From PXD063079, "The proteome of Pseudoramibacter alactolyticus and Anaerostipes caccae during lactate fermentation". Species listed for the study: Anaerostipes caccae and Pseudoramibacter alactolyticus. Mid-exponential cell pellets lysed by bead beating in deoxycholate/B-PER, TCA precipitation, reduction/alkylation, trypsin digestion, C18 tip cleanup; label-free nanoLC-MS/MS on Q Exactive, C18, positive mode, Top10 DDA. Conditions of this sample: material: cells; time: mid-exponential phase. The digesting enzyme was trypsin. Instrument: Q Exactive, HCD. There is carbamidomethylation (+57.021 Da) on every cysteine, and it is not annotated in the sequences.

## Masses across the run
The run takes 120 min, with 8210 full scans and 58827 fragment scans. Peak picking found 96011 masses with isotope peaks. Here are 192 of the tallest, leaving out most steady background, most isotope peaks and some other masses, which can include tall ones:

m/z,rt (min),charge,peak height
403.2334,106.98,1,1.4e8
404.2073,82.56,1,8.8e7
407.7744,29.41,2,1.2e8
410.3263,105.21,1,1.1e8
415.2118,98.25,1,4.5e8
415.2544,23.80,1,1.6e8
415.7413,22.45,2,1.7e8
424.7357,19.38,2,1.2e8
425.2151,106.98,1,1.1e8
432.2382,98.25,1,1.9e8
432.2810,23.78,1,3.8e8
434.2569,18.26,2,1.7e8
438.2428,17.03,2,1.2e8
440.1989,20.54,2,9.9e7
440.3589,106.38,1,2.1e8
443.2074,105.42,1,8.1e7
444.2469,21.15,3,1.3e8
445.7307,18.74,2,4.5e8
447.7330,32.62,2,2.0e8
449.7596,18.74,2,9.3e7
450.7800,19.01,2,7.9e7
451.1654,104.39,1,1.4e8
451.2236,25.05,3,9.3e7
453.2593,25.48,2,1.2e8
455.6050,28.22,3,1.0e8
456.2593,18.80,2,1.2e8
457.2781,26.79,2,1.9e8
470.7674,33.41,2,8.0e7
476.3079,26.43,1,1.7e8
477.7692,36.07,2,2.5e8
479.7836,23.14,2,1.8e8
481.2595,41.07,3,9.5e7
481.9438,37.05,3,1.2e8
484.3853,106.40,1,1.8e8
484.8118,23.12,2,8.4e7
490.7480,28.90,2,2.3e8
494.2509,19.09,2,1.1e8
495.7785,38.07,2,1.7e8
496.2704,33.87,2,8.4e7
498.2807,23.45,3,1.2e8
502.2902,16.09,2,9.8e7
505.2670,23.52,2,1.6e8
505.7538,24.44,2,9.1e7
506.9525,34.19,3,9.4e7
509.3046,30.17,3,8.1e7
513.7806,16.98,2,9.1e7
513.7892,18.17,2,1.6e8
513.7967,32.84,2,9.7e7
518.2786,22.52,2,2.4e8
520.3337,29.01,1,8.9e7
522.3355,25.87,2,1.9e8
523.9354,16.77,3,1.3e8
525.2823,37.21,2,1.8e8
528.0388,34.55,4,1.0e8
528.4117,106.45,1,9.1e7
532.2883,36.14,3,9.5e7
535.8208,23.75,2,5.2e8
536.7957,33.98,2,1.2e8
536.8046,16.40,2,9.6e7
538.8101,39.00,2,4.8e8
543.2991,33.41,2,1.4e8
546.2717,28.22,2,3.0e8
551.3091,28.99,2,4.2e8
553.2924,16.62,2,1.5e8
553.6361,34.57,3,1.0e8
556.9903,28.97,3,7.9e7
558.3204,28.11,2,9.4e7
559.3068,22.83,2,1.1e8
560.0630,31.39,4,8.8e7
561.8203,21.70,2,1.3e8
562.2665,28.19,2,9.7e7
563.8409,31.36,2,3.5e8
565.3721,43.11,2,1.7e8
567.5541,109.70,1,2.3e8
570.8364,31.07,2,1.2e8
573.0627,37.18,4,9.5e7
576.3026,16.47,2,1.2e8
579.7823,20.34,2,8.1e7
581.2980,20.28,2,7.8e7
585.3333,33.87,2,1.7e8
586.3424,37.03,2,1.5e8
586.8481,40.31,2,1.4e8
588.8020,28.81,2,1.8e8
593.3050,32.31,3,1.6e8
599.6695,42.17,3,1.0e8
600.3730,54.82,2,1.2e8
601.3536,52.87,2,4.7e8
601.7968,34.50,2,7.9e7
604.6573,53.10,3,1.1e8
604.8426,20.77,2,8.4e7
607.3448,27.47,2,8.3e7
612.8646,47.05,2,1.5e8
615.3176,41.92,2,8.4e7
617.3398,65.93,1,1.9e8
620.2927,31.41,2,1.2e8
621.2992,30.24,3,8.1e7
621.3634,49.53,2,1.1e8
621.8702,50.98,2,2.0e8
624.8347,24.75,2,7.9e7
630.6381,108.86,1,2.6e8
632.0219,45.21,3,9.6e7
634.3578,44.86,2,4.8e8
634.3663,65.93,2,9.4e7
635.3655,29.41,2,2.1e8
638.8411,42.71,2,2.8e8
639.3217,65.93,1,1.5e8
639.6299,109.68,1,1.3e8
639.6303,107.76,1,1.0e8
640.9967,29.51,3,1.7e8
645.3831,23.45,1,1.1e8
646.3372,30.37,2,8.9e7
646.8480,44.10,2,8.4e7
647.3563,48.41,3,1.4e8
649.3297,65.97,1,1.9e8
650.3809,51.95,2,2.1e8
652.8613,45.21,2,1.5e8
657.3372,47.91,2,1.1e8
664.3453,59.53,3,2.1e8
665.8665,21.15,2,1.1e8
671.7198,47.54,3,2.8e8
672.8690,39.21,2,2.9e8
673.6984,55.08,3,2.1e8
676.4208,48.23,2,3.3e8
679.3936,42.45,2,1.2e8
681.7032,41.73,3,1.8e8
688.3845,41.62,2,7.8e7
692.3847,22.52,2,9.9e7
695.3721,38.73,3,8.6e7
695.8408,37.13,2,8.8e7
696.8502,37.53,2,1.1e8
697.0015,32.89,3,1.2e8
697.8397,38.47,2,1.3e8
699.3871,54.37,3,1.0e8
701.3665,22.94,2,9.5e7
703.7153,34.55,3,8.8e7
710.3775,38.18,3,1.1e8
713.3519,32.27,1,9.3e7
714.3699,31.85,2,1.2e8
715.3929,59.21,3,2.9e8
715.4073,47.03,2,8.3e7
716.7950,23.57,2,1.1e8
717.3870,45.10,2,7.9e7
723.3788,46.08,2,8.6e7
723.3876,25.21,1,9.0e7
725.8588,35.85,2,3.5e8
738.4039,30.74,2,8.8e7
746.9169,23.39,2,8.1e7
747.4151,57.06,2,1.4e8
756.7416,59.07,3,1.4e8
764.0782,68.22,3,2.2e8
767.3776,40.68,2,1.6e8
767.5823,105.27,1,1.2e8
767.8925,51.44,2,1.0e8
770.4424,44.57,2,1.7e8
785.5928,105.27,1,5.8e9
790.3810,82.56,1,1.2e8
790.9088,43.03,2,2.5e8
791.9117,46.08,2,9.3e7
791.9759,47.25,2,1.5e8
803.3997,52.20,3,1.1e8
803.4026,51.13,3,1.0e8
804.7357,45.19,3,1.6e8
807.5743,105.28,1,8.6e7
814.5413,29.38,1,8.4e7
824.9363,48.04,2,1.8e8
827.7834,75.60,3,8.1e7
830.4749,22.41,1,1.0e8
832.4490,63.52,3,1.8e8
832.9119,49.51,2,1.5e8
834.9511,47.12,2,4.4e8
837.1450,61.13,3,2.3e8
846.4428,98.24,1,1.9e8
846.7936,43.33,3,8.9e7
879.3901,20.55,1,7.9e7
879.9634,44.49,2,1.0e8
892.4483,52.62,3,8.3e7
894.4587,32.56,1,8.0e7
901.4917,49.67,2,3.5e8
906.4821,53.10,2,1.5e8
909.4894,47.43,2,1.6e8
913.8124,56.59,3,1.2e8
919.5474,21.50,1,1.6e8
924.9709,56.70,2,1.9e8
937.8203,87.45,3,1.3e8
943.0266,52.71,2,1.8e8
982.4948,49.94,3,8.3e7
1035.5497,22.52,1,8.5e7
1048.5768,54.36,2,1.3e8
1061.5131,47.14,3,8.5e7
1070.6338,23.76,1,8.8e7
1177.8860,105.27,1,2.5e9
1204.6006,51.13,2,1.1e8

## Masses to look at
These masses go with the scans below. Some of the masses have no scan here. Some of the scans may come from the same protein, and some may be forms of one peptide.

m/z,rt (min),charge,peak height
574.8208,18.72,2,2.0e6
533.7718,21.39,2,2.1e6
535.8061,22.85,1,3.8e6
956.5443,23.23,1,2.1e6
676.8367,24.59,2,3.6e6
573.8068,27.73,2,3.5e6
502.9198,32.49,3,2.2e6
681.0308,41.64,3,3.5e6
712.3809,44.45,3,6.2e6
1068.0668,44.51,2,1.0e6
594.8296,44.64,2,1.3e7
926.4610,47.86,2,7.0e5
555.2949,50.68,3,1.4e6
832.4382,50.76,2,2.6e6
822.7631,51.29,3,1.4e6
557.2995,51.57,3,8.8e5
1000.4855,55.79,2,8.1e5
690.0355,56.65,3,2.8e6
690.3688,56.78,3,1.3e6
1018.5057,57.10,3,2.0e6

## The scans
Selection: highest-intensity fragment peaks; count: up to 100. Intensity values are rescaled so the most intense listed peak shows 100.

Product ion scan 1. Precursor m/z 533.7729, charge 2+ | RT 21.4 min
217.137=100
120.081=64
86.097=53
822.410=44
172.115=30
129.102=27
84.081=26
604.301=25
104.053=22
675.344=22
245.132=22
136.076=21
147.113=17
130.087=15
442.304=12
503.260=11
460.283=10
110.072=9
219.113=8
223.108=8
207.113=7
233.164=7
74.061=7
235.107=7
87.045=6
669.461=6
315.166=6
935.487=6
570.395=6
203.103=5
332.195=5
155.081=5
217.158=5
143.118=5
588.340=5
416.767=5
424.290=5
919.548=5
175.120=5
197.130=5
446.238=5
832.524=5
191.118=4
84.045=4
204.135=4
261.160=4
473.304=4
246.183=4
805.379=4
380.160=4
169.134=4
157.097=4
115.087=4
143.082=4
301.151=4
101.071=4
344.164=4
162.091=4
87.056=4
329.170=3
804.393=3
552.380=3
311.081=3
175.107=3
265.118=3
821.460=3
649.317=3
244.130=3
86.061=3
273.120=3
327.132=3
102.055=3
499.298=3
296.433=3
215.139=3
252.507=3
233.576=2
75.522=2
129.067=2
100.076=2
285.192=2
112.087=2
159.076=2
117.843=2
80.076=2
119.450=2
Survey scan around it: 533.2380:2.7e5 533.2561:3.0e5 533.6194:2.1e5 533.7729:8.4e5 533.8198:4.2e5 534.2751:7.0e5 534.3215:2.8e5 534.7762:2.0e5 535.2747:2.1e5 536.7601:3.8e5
Peak annotations:
- 74.061: imm(T)
- 84.045: imm(Q-NH3)
- 84.081: imm(K-NH3)
- 86.097: imm(L/I)
- 87.056: imm(N)
- 101.071: imm(Q)
- 104.053: imm(M)
- 120.081: imm(F)
- 129.102: y1-H2O
- 130.087: y1-NH3
- 147.113: y1
- 159.076: internal-TG
- 191.118: internal-FA-CO
- 204.135: y2
- 217.137: a2
- 219.113: internal-FA
- 233.164: internal-IF-CO
- 245.132: b2
- 261.160: internal-IF
- 273.120: internal-TGN
- 315.166: y3-NH3
- 329.170: y7-H2O(2+)
- 332.195: y3
- 446.238: y4
- 503.260: y5
- 604.301: y6
- 675.344: y7
- 804.393: y8-H2O
- 805.379: y8-NH3
- 822.410: y8
- 935.487: y9
First choice: MIFATGNQGK (confident)
Source protein: dITP/XTP pyrophosphatase (rdgB, B0MID5, Anaerostipes caccae)

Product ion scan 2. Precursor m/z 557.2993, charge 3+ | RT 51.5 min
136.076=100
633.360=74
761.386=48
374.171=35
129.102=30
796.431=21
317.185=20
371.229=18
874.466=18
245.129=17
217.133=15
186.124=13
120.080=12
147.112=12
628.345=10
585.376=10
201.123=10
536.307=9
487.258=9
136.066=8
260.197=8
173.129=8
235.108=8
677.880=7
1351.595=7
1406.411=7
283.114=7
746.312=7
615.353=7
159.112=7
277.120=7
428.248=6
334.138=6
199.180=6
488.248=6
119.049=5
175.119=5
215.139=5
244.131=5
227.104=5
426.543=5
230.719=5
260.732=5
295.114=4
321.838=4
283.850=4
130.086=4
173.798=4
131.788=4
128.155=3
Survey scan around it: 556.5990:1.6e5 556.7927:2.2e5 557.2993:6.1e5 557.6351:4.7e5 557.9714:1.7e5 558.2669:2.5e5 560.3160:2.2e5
Peak annotations:
- 120.080: imm(F)
- 129.102: y1-H2O
- 130.086: y1-NH3
- 136.076: imm(Y)
- 147.112: y1
- 186.124: b2
- 217.133: internal-PF-CO
- 245.129: internal-PF
- 260.197: y2
- 277.120: internal-EF
- 317.185: y5(2+)
- 334.138: internal-FAD
- 371.229: y3-H2O
- 374.171: internal-PFE
- 428.248: b4
- 487.258: internal-PFEL
- 536.307: y4
- 615.353: y5-H2O
- 628.345: b6-H2O
- 633.360: y5
- 761.386: b7
- 796.431: y6
- 874.466: b8
First choice: GKIEFADIYPFELK (confident)
Source protein: Uncharacterized protein (ANACAC_02884, B0MHC2, Anaerostipes caccae)

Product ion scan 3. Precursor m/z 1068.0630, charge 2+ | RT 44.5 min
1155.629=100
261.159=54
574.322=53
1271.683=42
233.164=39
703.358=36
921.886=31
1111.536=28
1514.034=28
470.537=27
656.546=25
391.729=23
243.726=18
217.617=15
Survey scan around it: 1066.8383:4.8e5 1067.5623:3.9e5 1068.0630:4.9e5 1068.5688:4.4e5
Peak annotations:
- 233.164: a2
- 261.159: b2
- 574.322: y5
- 703.358: y6
- 1155.629: y10
First choice: LFLNYNVDPNKLEGIQEK via the M+1 peak (possible); else LFLNYN[Deamidated]VDPNKLEGIQEK (unlikely); else LFLN[Deamidated]YNVDPNKLEGIQEK (unlikely)
Source protein: Uncharacterized protein (ANACAC_03669, B0MJ64, Anaerostipes caccae), if the peptide is right

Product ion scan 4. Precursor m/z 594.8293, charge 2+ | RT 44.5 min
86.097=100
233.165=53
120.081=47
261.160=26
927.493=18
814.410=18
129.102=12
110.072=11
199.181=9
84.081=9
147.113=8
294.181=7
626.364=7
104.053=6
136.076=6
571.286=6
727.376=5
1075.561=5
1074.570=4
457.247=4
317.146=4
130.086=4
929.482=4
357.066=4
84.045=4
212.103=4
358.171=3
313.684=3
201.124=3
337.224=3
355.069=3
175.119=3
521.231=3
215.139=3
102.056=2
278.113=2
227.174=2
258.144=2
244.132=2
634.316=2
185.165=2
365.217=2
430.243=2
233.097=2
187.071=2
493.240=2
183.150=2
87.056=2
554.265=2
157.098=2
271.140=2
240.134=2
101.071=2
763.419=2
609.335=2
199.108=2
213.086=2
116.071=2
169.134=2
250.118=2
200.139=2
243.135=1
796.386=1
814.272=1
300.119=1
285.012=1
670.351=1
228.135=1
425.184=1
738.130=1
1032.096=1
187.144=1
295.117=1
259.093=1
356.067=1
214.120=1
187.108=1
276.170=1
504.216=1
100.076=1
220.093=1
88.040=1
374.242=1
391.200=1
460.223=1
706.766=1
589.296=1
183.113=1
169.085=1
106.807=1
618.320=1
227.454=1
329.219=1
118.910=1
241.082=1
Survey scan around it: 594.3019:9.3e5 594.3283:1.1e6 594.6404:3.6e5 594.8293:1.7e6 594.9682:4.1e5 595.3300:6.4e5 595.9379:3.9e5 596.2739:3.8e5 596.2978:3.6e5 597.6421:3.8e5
Peak annotations:
- 84.081: imm(K-NH3)
- 86.097: imm(L/I)
- 87.056: imm(N)
- 120.081: imm(F)
- 129.102: y1-H2O
- 130.086: y1-NH3
- 136.076: imm(Y)
- 147.113: y1
- 157.098: internal-GV
- 183.113: internal-LS-H2O
- 201.124: internal-LS
- 214.120: internal-VN
- 233.165: a2
- 240.134: internal-LSG-H2O
- 250.118: internal-NY-CO
- 258.144: internal-LSG
- 261.160: b2
- 271.140: internal-GVN
- 276.170: y2-H2O
- 278.113: internal-NY
- 294.181: y2
- 358.171: internal-SGVN
- 374.242: b3
- 425.184: internal-NYF
- 457.247: y3
- 554.265: y4-NH3
- 571.286: y4
- 670.351: y5
- 727.376: y6
- 814.410: y7
- 927.493: y8
- 1074.570: y9
First choice: IFLSGVNYFK via the M+1 peak (confident)
Source protein: Phosphoribosylformylglycinamidine synthase (ANACAC_00434, B0MA60, Anaerostipes caccae)

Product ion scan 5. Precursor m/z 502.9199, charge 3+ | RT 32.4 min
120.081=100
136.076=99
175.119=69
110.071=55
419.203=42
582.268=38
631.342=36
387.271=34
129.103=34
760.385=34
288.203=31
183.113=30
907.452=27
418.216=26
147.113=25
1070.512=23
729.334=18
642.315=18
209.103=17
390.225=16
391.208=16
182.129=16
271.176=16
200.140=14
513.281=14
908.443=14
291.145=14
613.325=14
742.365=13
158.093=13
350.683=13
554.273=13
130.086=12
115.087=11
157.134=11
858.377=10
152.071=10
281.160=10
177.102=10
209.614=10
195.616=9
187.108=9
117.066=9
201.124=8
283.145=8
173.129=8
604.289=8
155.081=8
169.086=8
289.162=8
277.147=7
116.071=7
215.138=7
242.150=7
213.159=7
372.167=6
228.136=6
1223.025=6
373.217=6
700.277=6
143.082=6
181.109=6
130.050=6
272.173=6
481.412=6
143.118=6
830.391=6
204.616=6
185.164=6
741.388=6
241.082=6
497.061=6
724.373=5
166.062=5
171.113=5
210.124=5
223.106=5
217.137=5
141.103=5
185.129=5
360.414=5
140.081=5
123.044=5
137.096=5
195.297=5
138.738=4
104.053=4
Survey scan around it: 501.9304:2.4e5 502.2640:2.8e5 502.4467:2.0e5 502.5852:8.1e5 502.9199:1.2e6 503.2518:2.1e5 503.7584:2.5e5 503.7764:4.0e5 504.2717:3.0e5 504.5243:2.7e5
Peak annotations: none
First choice: no confident match

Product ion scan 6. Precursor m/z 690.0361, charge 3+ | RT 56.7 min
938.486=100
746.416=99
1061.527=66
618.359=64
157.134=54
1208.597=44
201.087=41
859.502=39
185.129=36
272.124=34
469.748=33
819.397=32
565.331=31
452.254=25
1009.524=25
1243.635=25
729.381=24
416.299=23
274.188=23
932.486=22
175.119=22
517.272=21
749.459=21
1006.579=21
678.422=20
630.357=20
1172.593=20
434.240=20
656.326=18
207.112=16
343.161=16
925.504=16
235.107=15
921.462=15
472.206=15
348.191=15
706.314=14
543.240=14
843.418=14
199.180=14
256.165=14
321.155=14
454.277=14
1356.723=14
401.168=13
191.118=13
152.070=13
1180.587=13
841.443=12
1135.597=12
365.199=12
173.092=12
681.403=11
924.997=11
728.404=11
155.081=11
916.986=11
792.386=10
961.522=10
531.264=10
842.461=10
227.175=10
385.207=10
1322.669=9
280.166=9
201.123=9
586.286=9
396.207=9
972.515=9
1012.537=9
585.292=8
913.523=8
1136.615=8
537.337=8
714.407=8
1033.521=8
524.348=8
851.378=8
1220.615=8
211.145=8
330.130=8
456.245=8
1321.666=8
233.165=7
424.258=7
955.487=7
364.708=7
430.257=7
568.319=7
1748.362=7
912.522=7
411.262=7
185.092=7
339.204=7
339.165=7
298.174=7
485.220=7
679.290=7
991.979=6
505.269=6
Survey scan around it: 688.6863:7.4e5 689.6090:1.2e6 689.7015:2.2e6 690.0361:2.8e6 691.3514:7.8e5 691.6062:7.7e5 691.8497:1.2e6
Peak annotations:
- 175.119: y1
- 191.118: a2
- 364.708: y6-H2O(2+)
- 365.199: y6-NH3(2+)
- 416.299: y3
- 430.257: y7(2+)
- 531.264: b9(2+)
- 568.319: y9(2+)
- 618.359: y5
- 681.403: y11(2+)
- 706.314: b6
- 728.404: y6-H2O
- 729.381: y6-NH3
- 746.416: y6
- 819.397: b7
- 842.461: y7-NH3
- 859.502: y7
- 924.997: y15(2+)
- 925.504: y15(2+) M+1
- 932.486: b8
- 938.486: b16-NH3(2+)
- 1006.579: y8
- 1061.527: b9
- 1135.597: y9
- 1208.597: b10
- 1321.666: b11
- 1322.669: b11 M+1
First choice: FASDREILEFIQSDLKR via the M+1 peak (confident)
Source protein: Uncharacterized protein (ANACAC_03669, B0MJ64, Anaerostipes caccae)

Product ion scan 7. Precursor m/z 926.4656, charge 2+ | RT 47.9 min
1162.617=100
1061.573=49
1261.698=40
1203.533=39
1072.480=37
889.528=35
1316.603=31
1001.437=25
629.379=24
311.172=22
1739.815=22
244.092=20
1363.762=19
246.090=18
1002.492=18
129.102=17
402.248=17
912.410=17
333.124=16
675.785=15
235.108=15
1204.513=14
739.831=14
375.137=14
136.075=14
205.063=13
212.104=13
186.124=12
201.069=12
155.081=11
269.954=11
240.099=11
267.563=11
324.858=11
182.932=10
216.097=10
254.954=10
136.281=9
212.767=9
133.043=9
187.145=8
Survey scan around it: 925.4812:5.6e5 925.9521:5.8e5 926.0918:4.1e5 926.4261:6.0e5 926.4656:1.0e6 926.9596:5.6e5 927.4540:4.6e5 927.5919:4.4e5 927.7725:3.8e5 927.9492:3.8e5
Peak annotations:
- 246.090: b2
- 375.137: b3
- 402.248: y3
- 629.379: y5
- 889.528: y7
- 1061.573: y9
- 1162.617: y10
- 1204.513: b11-H2O
- 1261.698: y11
First choice: MNENTVTGDFININLR via the M+1 peak (confident)
Source protein: Uncharacterized protein (ANACAC_03669, B0MJ64, Anaerostipes caccae)

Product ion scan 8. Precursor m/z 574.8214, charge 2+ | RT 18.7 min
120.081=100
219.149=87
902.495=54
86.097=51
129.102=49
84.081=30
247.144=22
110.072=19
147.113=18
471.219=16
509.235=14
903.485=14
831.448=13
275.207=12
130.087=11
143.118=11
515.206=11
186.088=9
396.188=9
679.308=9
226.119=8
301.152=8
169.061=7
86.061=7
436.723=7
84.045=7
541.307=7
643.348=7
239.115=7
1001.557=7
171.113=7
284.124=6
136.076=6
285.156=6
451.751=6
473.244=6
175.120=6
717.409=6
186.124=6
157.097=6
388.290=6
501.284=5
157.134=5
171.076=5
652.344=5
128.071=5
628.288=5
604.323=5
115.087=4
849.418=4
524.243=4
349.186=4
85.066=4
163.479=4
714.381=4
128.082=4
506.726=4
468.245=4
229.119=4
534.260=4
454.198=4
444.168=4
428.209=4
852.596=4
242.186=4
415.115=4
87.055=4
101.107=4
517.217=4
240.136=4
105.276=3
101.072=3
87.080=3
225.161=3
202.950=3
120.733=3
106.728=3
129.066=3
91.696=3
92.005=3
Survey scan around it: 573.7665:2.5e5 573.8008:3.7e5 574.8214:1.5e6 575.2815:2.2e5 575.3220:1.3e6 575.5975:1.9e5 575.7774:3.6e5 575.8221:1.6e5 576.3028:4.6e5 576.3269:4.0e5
Peak annotations:
- 84.081: imm(K-NH3)
- 86.097: imm(L/I)
- 87.055: imm(N)
- 101.107: imm(K)
- 120.081: imm(F)
- 129.102: y1-H2O
- 130.087: y1-NH3
- 143.118: internal-VA-CO
- 147.113: y1
- 171.113: internal-VA
- 186.088: internal-AN
- 219.149: a2
- 242.186: internal-IK
- 247.144: b2
- 275.207: y2
- 285.156: internal-VAN
- 388.290: y3
- 451.751: y8(2+)
- 501.284: y9(2+)
- 717.409: y6
- 831.448: y7
- 902.495: y8
- 1001.557: y9
First choice: FVANDDVIKK (confident)
Source protein: Phosphoribosylformylglycinamidine synthase (ANACAC_00434, B0MA60, Anaerostipes caccae)

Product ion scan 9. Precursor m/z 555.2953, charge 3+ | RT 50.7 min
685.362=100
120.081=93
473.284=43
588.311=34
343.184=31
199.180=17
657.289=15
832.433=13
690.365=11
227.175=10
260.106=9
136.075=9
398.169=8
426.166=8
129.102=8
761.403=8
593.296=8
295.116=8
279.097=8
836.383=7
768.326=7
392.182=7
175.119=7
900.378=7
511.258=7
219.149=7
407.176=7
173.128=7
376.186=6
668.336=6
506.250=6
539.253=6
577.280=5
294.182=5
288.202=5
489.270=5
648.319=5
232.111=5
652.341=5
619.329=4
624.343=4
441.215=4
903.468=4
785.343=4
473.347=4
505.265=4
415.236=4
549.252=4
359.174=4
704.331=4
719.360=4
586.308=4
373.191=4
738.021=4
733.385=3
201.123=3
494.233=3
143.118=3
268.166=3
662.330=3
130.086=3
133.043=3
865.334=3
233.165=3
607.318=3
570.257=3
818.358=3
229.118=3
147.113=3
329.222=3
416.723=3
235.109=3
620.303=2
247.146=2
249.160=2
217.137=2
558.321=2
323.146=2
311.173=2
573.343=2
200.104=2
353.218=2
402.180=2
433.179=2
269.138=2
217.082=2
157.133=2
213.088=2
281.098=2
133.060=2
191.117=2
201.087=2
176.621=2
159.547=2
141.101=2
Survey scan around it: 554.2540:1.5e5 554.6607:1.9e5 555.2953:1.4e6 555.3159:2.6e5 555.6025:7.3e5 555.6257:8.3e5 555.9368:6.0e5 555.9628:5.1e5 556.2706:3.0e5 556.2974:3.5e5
Peak annotations:
- 120.081: imm(F)
- 133.043: imm(C(cam))
- 175.119: y1
- 213.088: internal-PD
- 219.149: a2
- 232.111: internal-VC-CO
- 247.146: b2
- 260.106: internal-VC
- 288.202: y2
- 343.184: y6(2+)
- 359.174: internal-VCV
- 373.191: internal-CVI
- 398.169: internal-PDGQ
- 407.176: b3
- 416.723: y7(2+)
- 473.284: y4
- 506.250: b4
- 588.311: y5
- 619.329: b5
- 668.336: y6-NH3
- 685.362: y6
- 690.365: b6
- 761.403: b7
- 832.433: b8
- 903.468: y8
First choice: FVCVIAAAFPDGQIR (confident)
Source protein: dITP/XTP pyrophosphatase (rdgB, B0MID5, Anaerostipes caccae)
Likely also present: ILYDFLDQSEM[Oxidation]FK [z=3] - y1 147.113, b2 227.175, y2 294.182, y3 441.215, b4 505.265, y4 570.257, y5 657.289, y7 900.378

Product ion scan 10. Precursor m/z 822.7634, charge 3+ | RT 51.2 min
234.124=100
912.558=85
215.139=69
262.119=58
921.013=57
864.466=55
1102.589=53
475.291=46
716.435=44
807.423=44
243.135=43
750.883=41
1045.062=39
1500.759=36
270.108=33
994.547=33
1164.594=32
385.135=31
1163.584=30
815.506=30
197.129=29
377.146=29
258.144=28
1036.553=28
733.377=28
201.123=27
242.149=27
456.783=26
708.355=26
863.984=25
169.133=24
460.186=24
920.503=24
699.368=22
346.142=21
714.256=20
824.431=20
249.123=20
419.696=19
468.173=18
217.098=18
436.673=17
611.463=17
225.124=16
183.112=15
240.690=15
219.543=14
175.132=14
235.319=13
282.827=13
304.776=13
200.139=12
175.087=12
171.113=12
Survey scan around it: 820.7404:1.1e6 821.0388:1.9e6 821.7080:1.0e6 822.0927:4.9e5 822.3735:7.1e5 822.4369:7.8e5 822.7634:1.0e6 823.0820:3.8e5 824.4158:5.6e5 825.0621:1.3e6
Peak annotations:
- 234.124: a2
- 258.144: y2-H2O
- 262.119: b2
- 377.146: b3
- 460.186: b4-H2O
- 475.291: internal-TFLL
- 733.377: y6
- 750.883: y13(2+)
- 807.423: y14(2+)
- 920.503: y16(2+)
- 921.013: y16(2+) M+1
- 1163.584: y10
- 1164.594: y10 M+1
- 1500.759: y13
First choice: NFDTFLLISHLGHHVTENIEK via the M+2 peak (probable)
Source protein: Uncharacterized protein (ANACAC_03669, B0MJ64, Anaerostipes caccae)

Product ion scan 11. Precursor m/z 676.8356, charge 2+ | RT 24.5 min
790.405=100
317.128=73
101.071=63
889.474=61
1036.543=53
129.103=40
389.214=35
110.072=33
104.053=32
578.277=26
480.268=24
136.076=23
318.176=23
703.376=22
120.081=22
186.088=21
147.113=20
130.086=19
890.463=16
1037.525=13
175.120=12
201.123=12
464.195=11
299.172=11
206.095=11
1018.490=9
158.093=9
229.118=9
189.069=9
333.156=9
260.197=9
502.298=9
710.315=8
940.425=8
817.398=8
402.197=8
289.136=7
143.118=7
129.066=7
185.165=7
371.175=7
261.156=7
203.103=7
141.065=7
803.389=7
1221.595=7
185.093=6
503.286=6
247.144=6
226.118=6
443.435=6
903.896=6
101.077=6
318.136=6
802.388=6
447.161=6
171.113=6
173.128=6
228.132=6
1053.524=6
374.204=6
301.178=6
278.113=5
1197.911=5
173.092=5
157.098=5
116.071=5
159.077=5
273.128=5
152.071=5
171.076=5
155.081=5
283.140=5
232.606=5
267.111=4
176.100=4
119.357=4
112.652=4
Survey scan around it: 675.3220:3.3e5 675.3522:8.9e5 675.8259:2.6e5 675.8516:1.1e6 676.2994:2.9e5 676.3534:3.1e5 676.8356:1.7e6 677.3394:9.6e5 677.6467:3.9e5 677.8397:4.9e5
Peak annotations:
- 101.071: imm(Q)
- 104.053: imm(M)
- 120.081: imm(F)
- 129.066: internal-AG
- 129.103: y1-H2O
- 130.086: y1-NH3
- 147.113: y1
- 158.093: internal-GQ-CO
- 186.088: internal-GQ
- 189.069: b2
- 247.144: internal-FV
- 261.156: y2
- 289.136: a3
- 299.172: internal-NIA
- 317.128: b3
- 318.176: y3
- 333.156: internal-GQF
- 389.214: y4
- 402.197: internal-SSNI
- 464.195: b4
- 502.298: y5
- 703.376: y7
- 790.405: y8
- 889.474: y9
- 1036.543: y10
First choice: MGQFVSSNIAGNK (confident)
Source protein: Phosphoribosylformylglycinamidine synthase (ANACAC_00434, B0MA60, Anaerostipes caccae)

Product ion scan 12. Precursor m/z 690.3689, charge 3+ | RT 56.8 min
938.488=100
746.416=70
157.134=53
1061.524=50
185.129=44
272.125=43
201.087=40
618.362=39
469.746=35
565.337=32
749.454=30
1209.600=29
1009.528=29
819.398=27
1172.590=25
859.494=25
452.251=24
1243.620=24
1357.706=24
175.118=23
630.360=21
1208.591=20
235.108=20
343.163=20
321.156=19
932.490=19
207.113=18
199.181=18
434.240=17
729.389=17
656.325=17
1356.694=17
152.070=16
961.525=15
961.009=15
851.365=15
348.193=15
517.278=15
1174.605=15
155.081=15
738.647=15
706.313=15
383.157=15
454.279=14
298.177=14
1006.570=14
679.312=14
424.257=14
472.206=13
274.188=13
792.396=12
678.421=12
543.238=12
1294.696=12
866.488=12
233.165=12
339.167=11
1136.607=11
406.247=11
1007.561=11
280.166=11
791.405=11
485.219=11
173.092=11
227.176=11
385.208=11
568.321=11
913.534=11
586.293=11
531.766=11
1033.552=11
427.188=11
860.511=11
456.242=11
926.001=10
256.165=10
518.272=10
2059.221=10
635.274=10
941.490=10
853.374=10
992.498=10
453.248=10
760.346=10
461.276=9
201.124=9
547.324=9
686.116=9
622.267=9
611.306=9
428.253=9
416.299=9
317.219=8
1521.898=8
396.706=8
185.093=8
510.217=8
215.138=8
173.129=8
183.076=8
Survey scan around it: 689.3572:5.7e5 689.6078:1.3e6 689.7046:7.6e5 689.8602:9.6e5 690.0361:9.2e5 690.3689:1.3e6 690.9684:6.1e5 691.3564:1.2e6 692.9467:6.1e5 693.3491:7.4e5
Peak annotations:
- 175.118: y1
- 416.299: y3
- 618.362: y5
- 706.313: b6
- 729.389: y6-NH3
- 746.416: y6
- 791.405: a7
- 819.398: b7
- 859.494: y7
- 932.490: b8
- 938.488: b16-NH3(2+)
- 1006.570: y8
- 1061.524: b9
- 1208.591: b10
- 1209.600: b10 M+1
First choice: FASDREILEFIQSDLKR via the M+2 peak (confident)
Source protein: Uncharacterized protein (ANACAC_03669, B0MJ64, Anaerostipes caccae)

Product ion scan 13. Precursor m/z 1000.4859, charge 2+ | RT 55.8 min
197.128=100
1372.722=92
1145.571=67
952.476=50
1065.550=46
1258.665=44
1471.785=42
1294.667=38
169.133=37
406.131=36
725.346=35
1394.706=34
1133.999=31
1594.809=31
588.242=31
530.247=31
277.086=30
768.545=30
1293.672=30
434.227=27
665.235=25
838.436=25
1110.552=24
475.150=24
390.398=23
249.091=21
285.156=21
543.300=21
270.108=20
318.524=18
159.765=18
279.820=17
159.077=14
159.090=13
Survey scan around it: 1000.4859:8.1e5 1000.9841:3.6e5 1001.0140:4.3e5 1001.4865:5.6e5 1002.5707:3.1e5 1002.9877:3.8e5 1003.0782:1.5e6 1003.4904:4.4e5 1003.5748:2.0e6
Peak annotations:
- 249.091: a2
- 277.086: b2
- 406.131: b3
- 434.227: y4
- 475.150: b4-H2O
- 588.242: b5-H2O
- 725.346: y6
- 838.436: y7
- 952.476: y8
- 1065.550: y9
- 1293.672: y11
- 1294.667: y11 M+1
- 1394.706: y12
- 1594.809: y14
First choice: M[Oxidation]EESLTDIINLYQASEK (confident)
Source protein: Uncharacterized protein (ANACAC_03669, B0MJ64, Anaerostipes caccae)

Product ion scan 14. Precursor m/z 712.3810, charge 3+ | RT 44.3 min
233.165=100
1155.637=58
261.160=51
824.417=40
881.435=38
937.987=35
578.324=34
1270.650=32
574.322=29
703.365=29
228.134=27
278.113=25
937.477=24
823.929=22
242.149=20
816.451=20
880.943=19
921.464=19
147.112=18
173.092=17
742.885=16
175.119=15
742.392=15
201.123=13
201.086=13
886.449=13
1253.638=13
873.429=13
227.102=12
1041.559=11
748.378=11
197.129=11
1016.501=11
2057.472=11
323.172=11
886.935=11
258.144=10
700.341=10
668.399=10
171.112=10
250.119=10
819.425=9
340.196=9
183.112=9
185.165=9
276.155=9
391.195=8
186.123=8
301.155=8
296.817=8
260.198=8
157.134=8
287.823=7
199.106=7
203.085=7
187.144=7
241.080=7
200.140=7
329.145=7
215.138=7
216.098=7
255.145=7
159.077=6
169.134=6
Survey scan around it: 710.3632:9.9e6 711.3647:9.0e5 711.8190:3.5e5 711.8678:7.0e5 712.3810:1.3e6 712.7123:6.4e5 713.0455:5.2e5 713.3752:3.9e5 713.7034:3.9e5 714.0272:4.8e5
Peak annotations:
- 147.112: y1
- 171.112: internal-GI
- 200.140: internal-LN-CO
- 228.134: internal-LN
- 233.165: a2
- 242.149: internal-IQ
- 250.119: internal-NY-CO
- 258.144: y2-H2O
- 261.160: b2
- 276.155: y2
- 278.113: internal-NY
- 329.145: internal-NVD
- 340.196: internal-PNK
- 391.195: internal-LNY
- 574.322: y5
- 578.324: y10(2+)
- 703.365: y6
- 742.392: y13(2+)
- 748.378: b6-NH3
- 816.451: y7
- 823.929: y14(2+)
- 880.943: y15(2+)
- 921.464: b16-NH3(2+)
- 937.477: y16(2+)
- 1041.559: y9-NH3
- 1155.637: y10
- 1253.638: y11-NH3
- 1270.650: y11
First choice: LFLNYNVDPNKLEGIQEK via the M+1 peak (probable)
Source protein: Uncharacterized protein (ANACAC_03669, B0MJ64, Anaerostipes caccae)

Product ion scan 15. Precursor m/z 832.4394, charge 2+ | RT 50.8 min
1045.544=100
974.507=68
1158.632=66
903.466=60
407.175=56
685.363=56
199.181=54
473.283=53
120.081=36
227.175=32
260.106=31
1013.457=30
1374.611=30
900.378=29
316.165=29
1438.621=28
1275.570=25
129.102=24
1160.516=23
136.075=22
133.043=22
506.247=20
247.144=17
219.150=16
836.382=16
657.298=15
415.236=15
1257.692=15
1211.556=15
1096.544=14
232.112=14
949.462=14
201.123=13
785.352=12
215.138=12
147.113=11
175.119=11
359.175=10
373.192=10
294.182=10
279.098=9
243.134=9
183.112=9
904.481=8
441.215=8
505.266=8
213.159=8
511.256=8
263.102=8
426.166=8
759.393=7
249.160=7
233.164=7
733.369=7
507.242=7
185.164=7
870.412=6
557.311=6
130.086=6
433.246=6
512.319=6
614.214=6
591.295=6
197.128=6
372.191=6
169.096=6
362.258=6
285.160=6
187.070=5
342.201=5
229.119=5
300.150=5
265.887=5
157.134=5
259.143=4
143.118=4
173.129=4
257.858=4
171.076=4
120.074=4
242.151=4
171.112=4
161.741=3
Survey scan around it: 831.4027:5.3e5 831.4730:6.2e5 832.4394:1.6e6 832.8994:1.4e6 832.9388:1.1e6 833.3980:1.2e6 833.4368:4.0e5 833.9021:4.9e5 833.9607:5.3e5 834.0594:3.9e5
Same neutral mass as scan 9, in a different charge state and at about the same time. Shared peaks include that scan's b2, b3, b4, y1, y4, y6 and y8.
Peak annotations:
- 120.081: imm(F)
- 133.043: imm(C(cam))
- 175.119: y1
- 185.164: internal-VI-CO
- 213.159: internal-VI
- 219.150: a2
- 232.112: internal-VC-CO
- 242.151: internal-QI
- 247.144: b2
- 260.106: internal-VC
- 316.165: internal-AFP
- 359.175: internal-VCV
- 373.192: internal-CVI
- 407.175: b3
- 473.283: y4
- 506.247: b4
- 685.363: y6
- 903.466: y8
- 974.507: y9
- 1045.544: y10
- 1158.632: y11
- 1257.692: y12
First choice: FVCVIAAAFPDGQIR (confident)
Source protein: dITP/XTP pyrophosphatase (rdgB, B0MID5, Anaerostipes caccae)

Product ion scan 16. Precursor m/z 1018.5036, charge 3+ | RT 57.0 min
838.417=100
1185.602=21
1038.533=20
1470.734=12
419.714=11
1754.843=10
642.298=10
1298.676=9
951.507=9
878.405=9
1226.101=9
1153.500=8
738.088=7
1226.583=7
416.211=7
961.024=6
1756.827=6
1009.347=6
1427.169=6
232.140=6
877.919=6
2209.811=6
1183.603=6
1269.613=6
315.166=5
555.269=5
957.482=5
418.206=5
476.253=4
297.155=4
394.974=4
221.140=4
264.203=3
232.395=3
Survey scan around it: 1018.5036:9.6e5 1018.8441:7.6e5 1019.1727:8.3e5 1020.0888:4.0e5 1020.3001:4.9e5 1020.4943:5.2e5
Peak annotations:
- 232.140: y2
- 297.155: internal-SNL-H2O
- 315.166: internal-SNL
- 418.206: y4
- 419.714: y8(2+)
- 476.253: y9(2+)
- 555.269: y5
- 642.298: y6
- 838.417: y8
- 877.919: b16(2+)
- 951.507: y9
- 1038.533: y10
- 1185.602: y11
- 1226.101: y22(2+)
- 1269.613: y23(2+)
- 1298.676: y12
- 1470.734: y14
- 1754.843: b16
First choice: VTSNLSPWFHEVNAGDIFSIPVSHGEGR via the M+1 peak (likely); else VTSN[Deamidated]LSPWFHEVNAGDIFSIPVSHGEGR (unlikely)
Source protein: Phosphoribosylformylglycinamidine synthase (ANACAC_00434, B0MA60, Anaerostipes caccae)

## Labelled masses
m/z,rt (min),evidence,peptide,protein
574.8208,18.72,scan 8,FVANDDVIKK,Phosphoribosylformylglycinamidine synthase (B0MA60)
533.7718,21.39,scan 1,MIFATGNQGK,rdgB
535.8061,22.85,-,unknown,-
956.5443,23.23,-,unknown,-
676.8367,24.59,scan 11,MGQFVSSNIAGNK,Phosphoribosylformylglycinamidine synthase (B0MA60)
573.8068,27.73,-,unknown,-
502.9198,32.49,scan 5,unknown,-
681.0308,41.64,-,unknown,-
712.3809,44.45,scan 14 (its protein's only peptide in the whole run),LFLNYNVDPNKLEGIQEK via the M+1 peak,Uncharacterized protein (B0MJ64) (rests on one peptide)
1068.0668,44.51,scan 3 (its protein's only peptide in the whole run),LFLNYNVDPNKLEGIQEK via the M+1 peak (only a guess),"Uncharacterized protein (B0MJ64), if the peptide is right (rests on one peptide)"
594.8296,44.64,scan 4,IFLSGVNYFK via the M+1 peak,Phosphoribosylformylglycinamidine synthase (B0MA60)
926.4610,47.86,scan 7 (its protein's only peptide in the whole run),MNENTVTGDFININLR via the M+1 peak,Uncharacterized protein (B0MJ64) (rests on one peptide)
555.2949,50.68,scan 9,FVCVIAAAFPDGQIR,rdgB
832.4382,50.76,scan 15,FVCVIAAAFPDGQIR,rdgB
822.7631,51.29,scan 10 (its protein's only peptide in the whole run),NFDTFLLISHLGHHVTENIEK via the M+2 peak,Uncharacterized protein (B0MJ64) (rests on one peptide)
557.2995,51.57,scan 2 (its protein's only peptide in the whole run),GKIEFADIYPFELK,Uncharacterized protein (B0MHC2) (rests on one peptide)
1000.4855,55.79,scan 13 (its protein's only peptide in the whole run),M[Oxidation]EESLTDIINLYQASEK,Uncharacterized protein (B0MJ64) (rests on one peptide)
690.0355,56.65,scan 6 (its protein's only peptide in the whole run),FASDREILEFIQSDLKR via the M+1 peak,Uncharacterized protein (B0MJ64) (rests on one peptide)
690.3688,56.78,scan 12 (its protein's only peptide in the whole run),FASDREILEFIQSDLKR via the M+2 peak,Uncharacterized protein (B0MJ64) (rests on one peptide)
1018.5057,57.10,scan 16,VTSNLSPWFHEVNAGDIFSIPVSHGEGR via the M+1 peak (uncertain),Phosphoribosylformylglycinamidine synthase (B0MA60)

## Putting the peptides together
- Scans 1, 9 and 15: 2 peptides of dITP/XTP pyrophosphatase (rdgB, B0MID5, Anaerostipes caccae). These scans cover residues 5-14 and 120-134 of its 194 residues.
- Scans 4, 8, 11 and 16: 4 peptides of Phosphoribosylformylglycinamidine synthase (ANACAC_00434, B0MA60, Anaerostipes caccae). These scans cover residues 1134-1171, 1224-1236 and 1240-1249 of its 1249 residues.
- Scans 6, 7, 10, 12, 13 and 14: 5 peptides of Uncharacterized protein (ANACAC_03669, B0MJ64, Anaerostipes caccae). These scans cover residues 1-16, 70-86 and 95-150 of its 157 residues. Scan 3 may belong here too.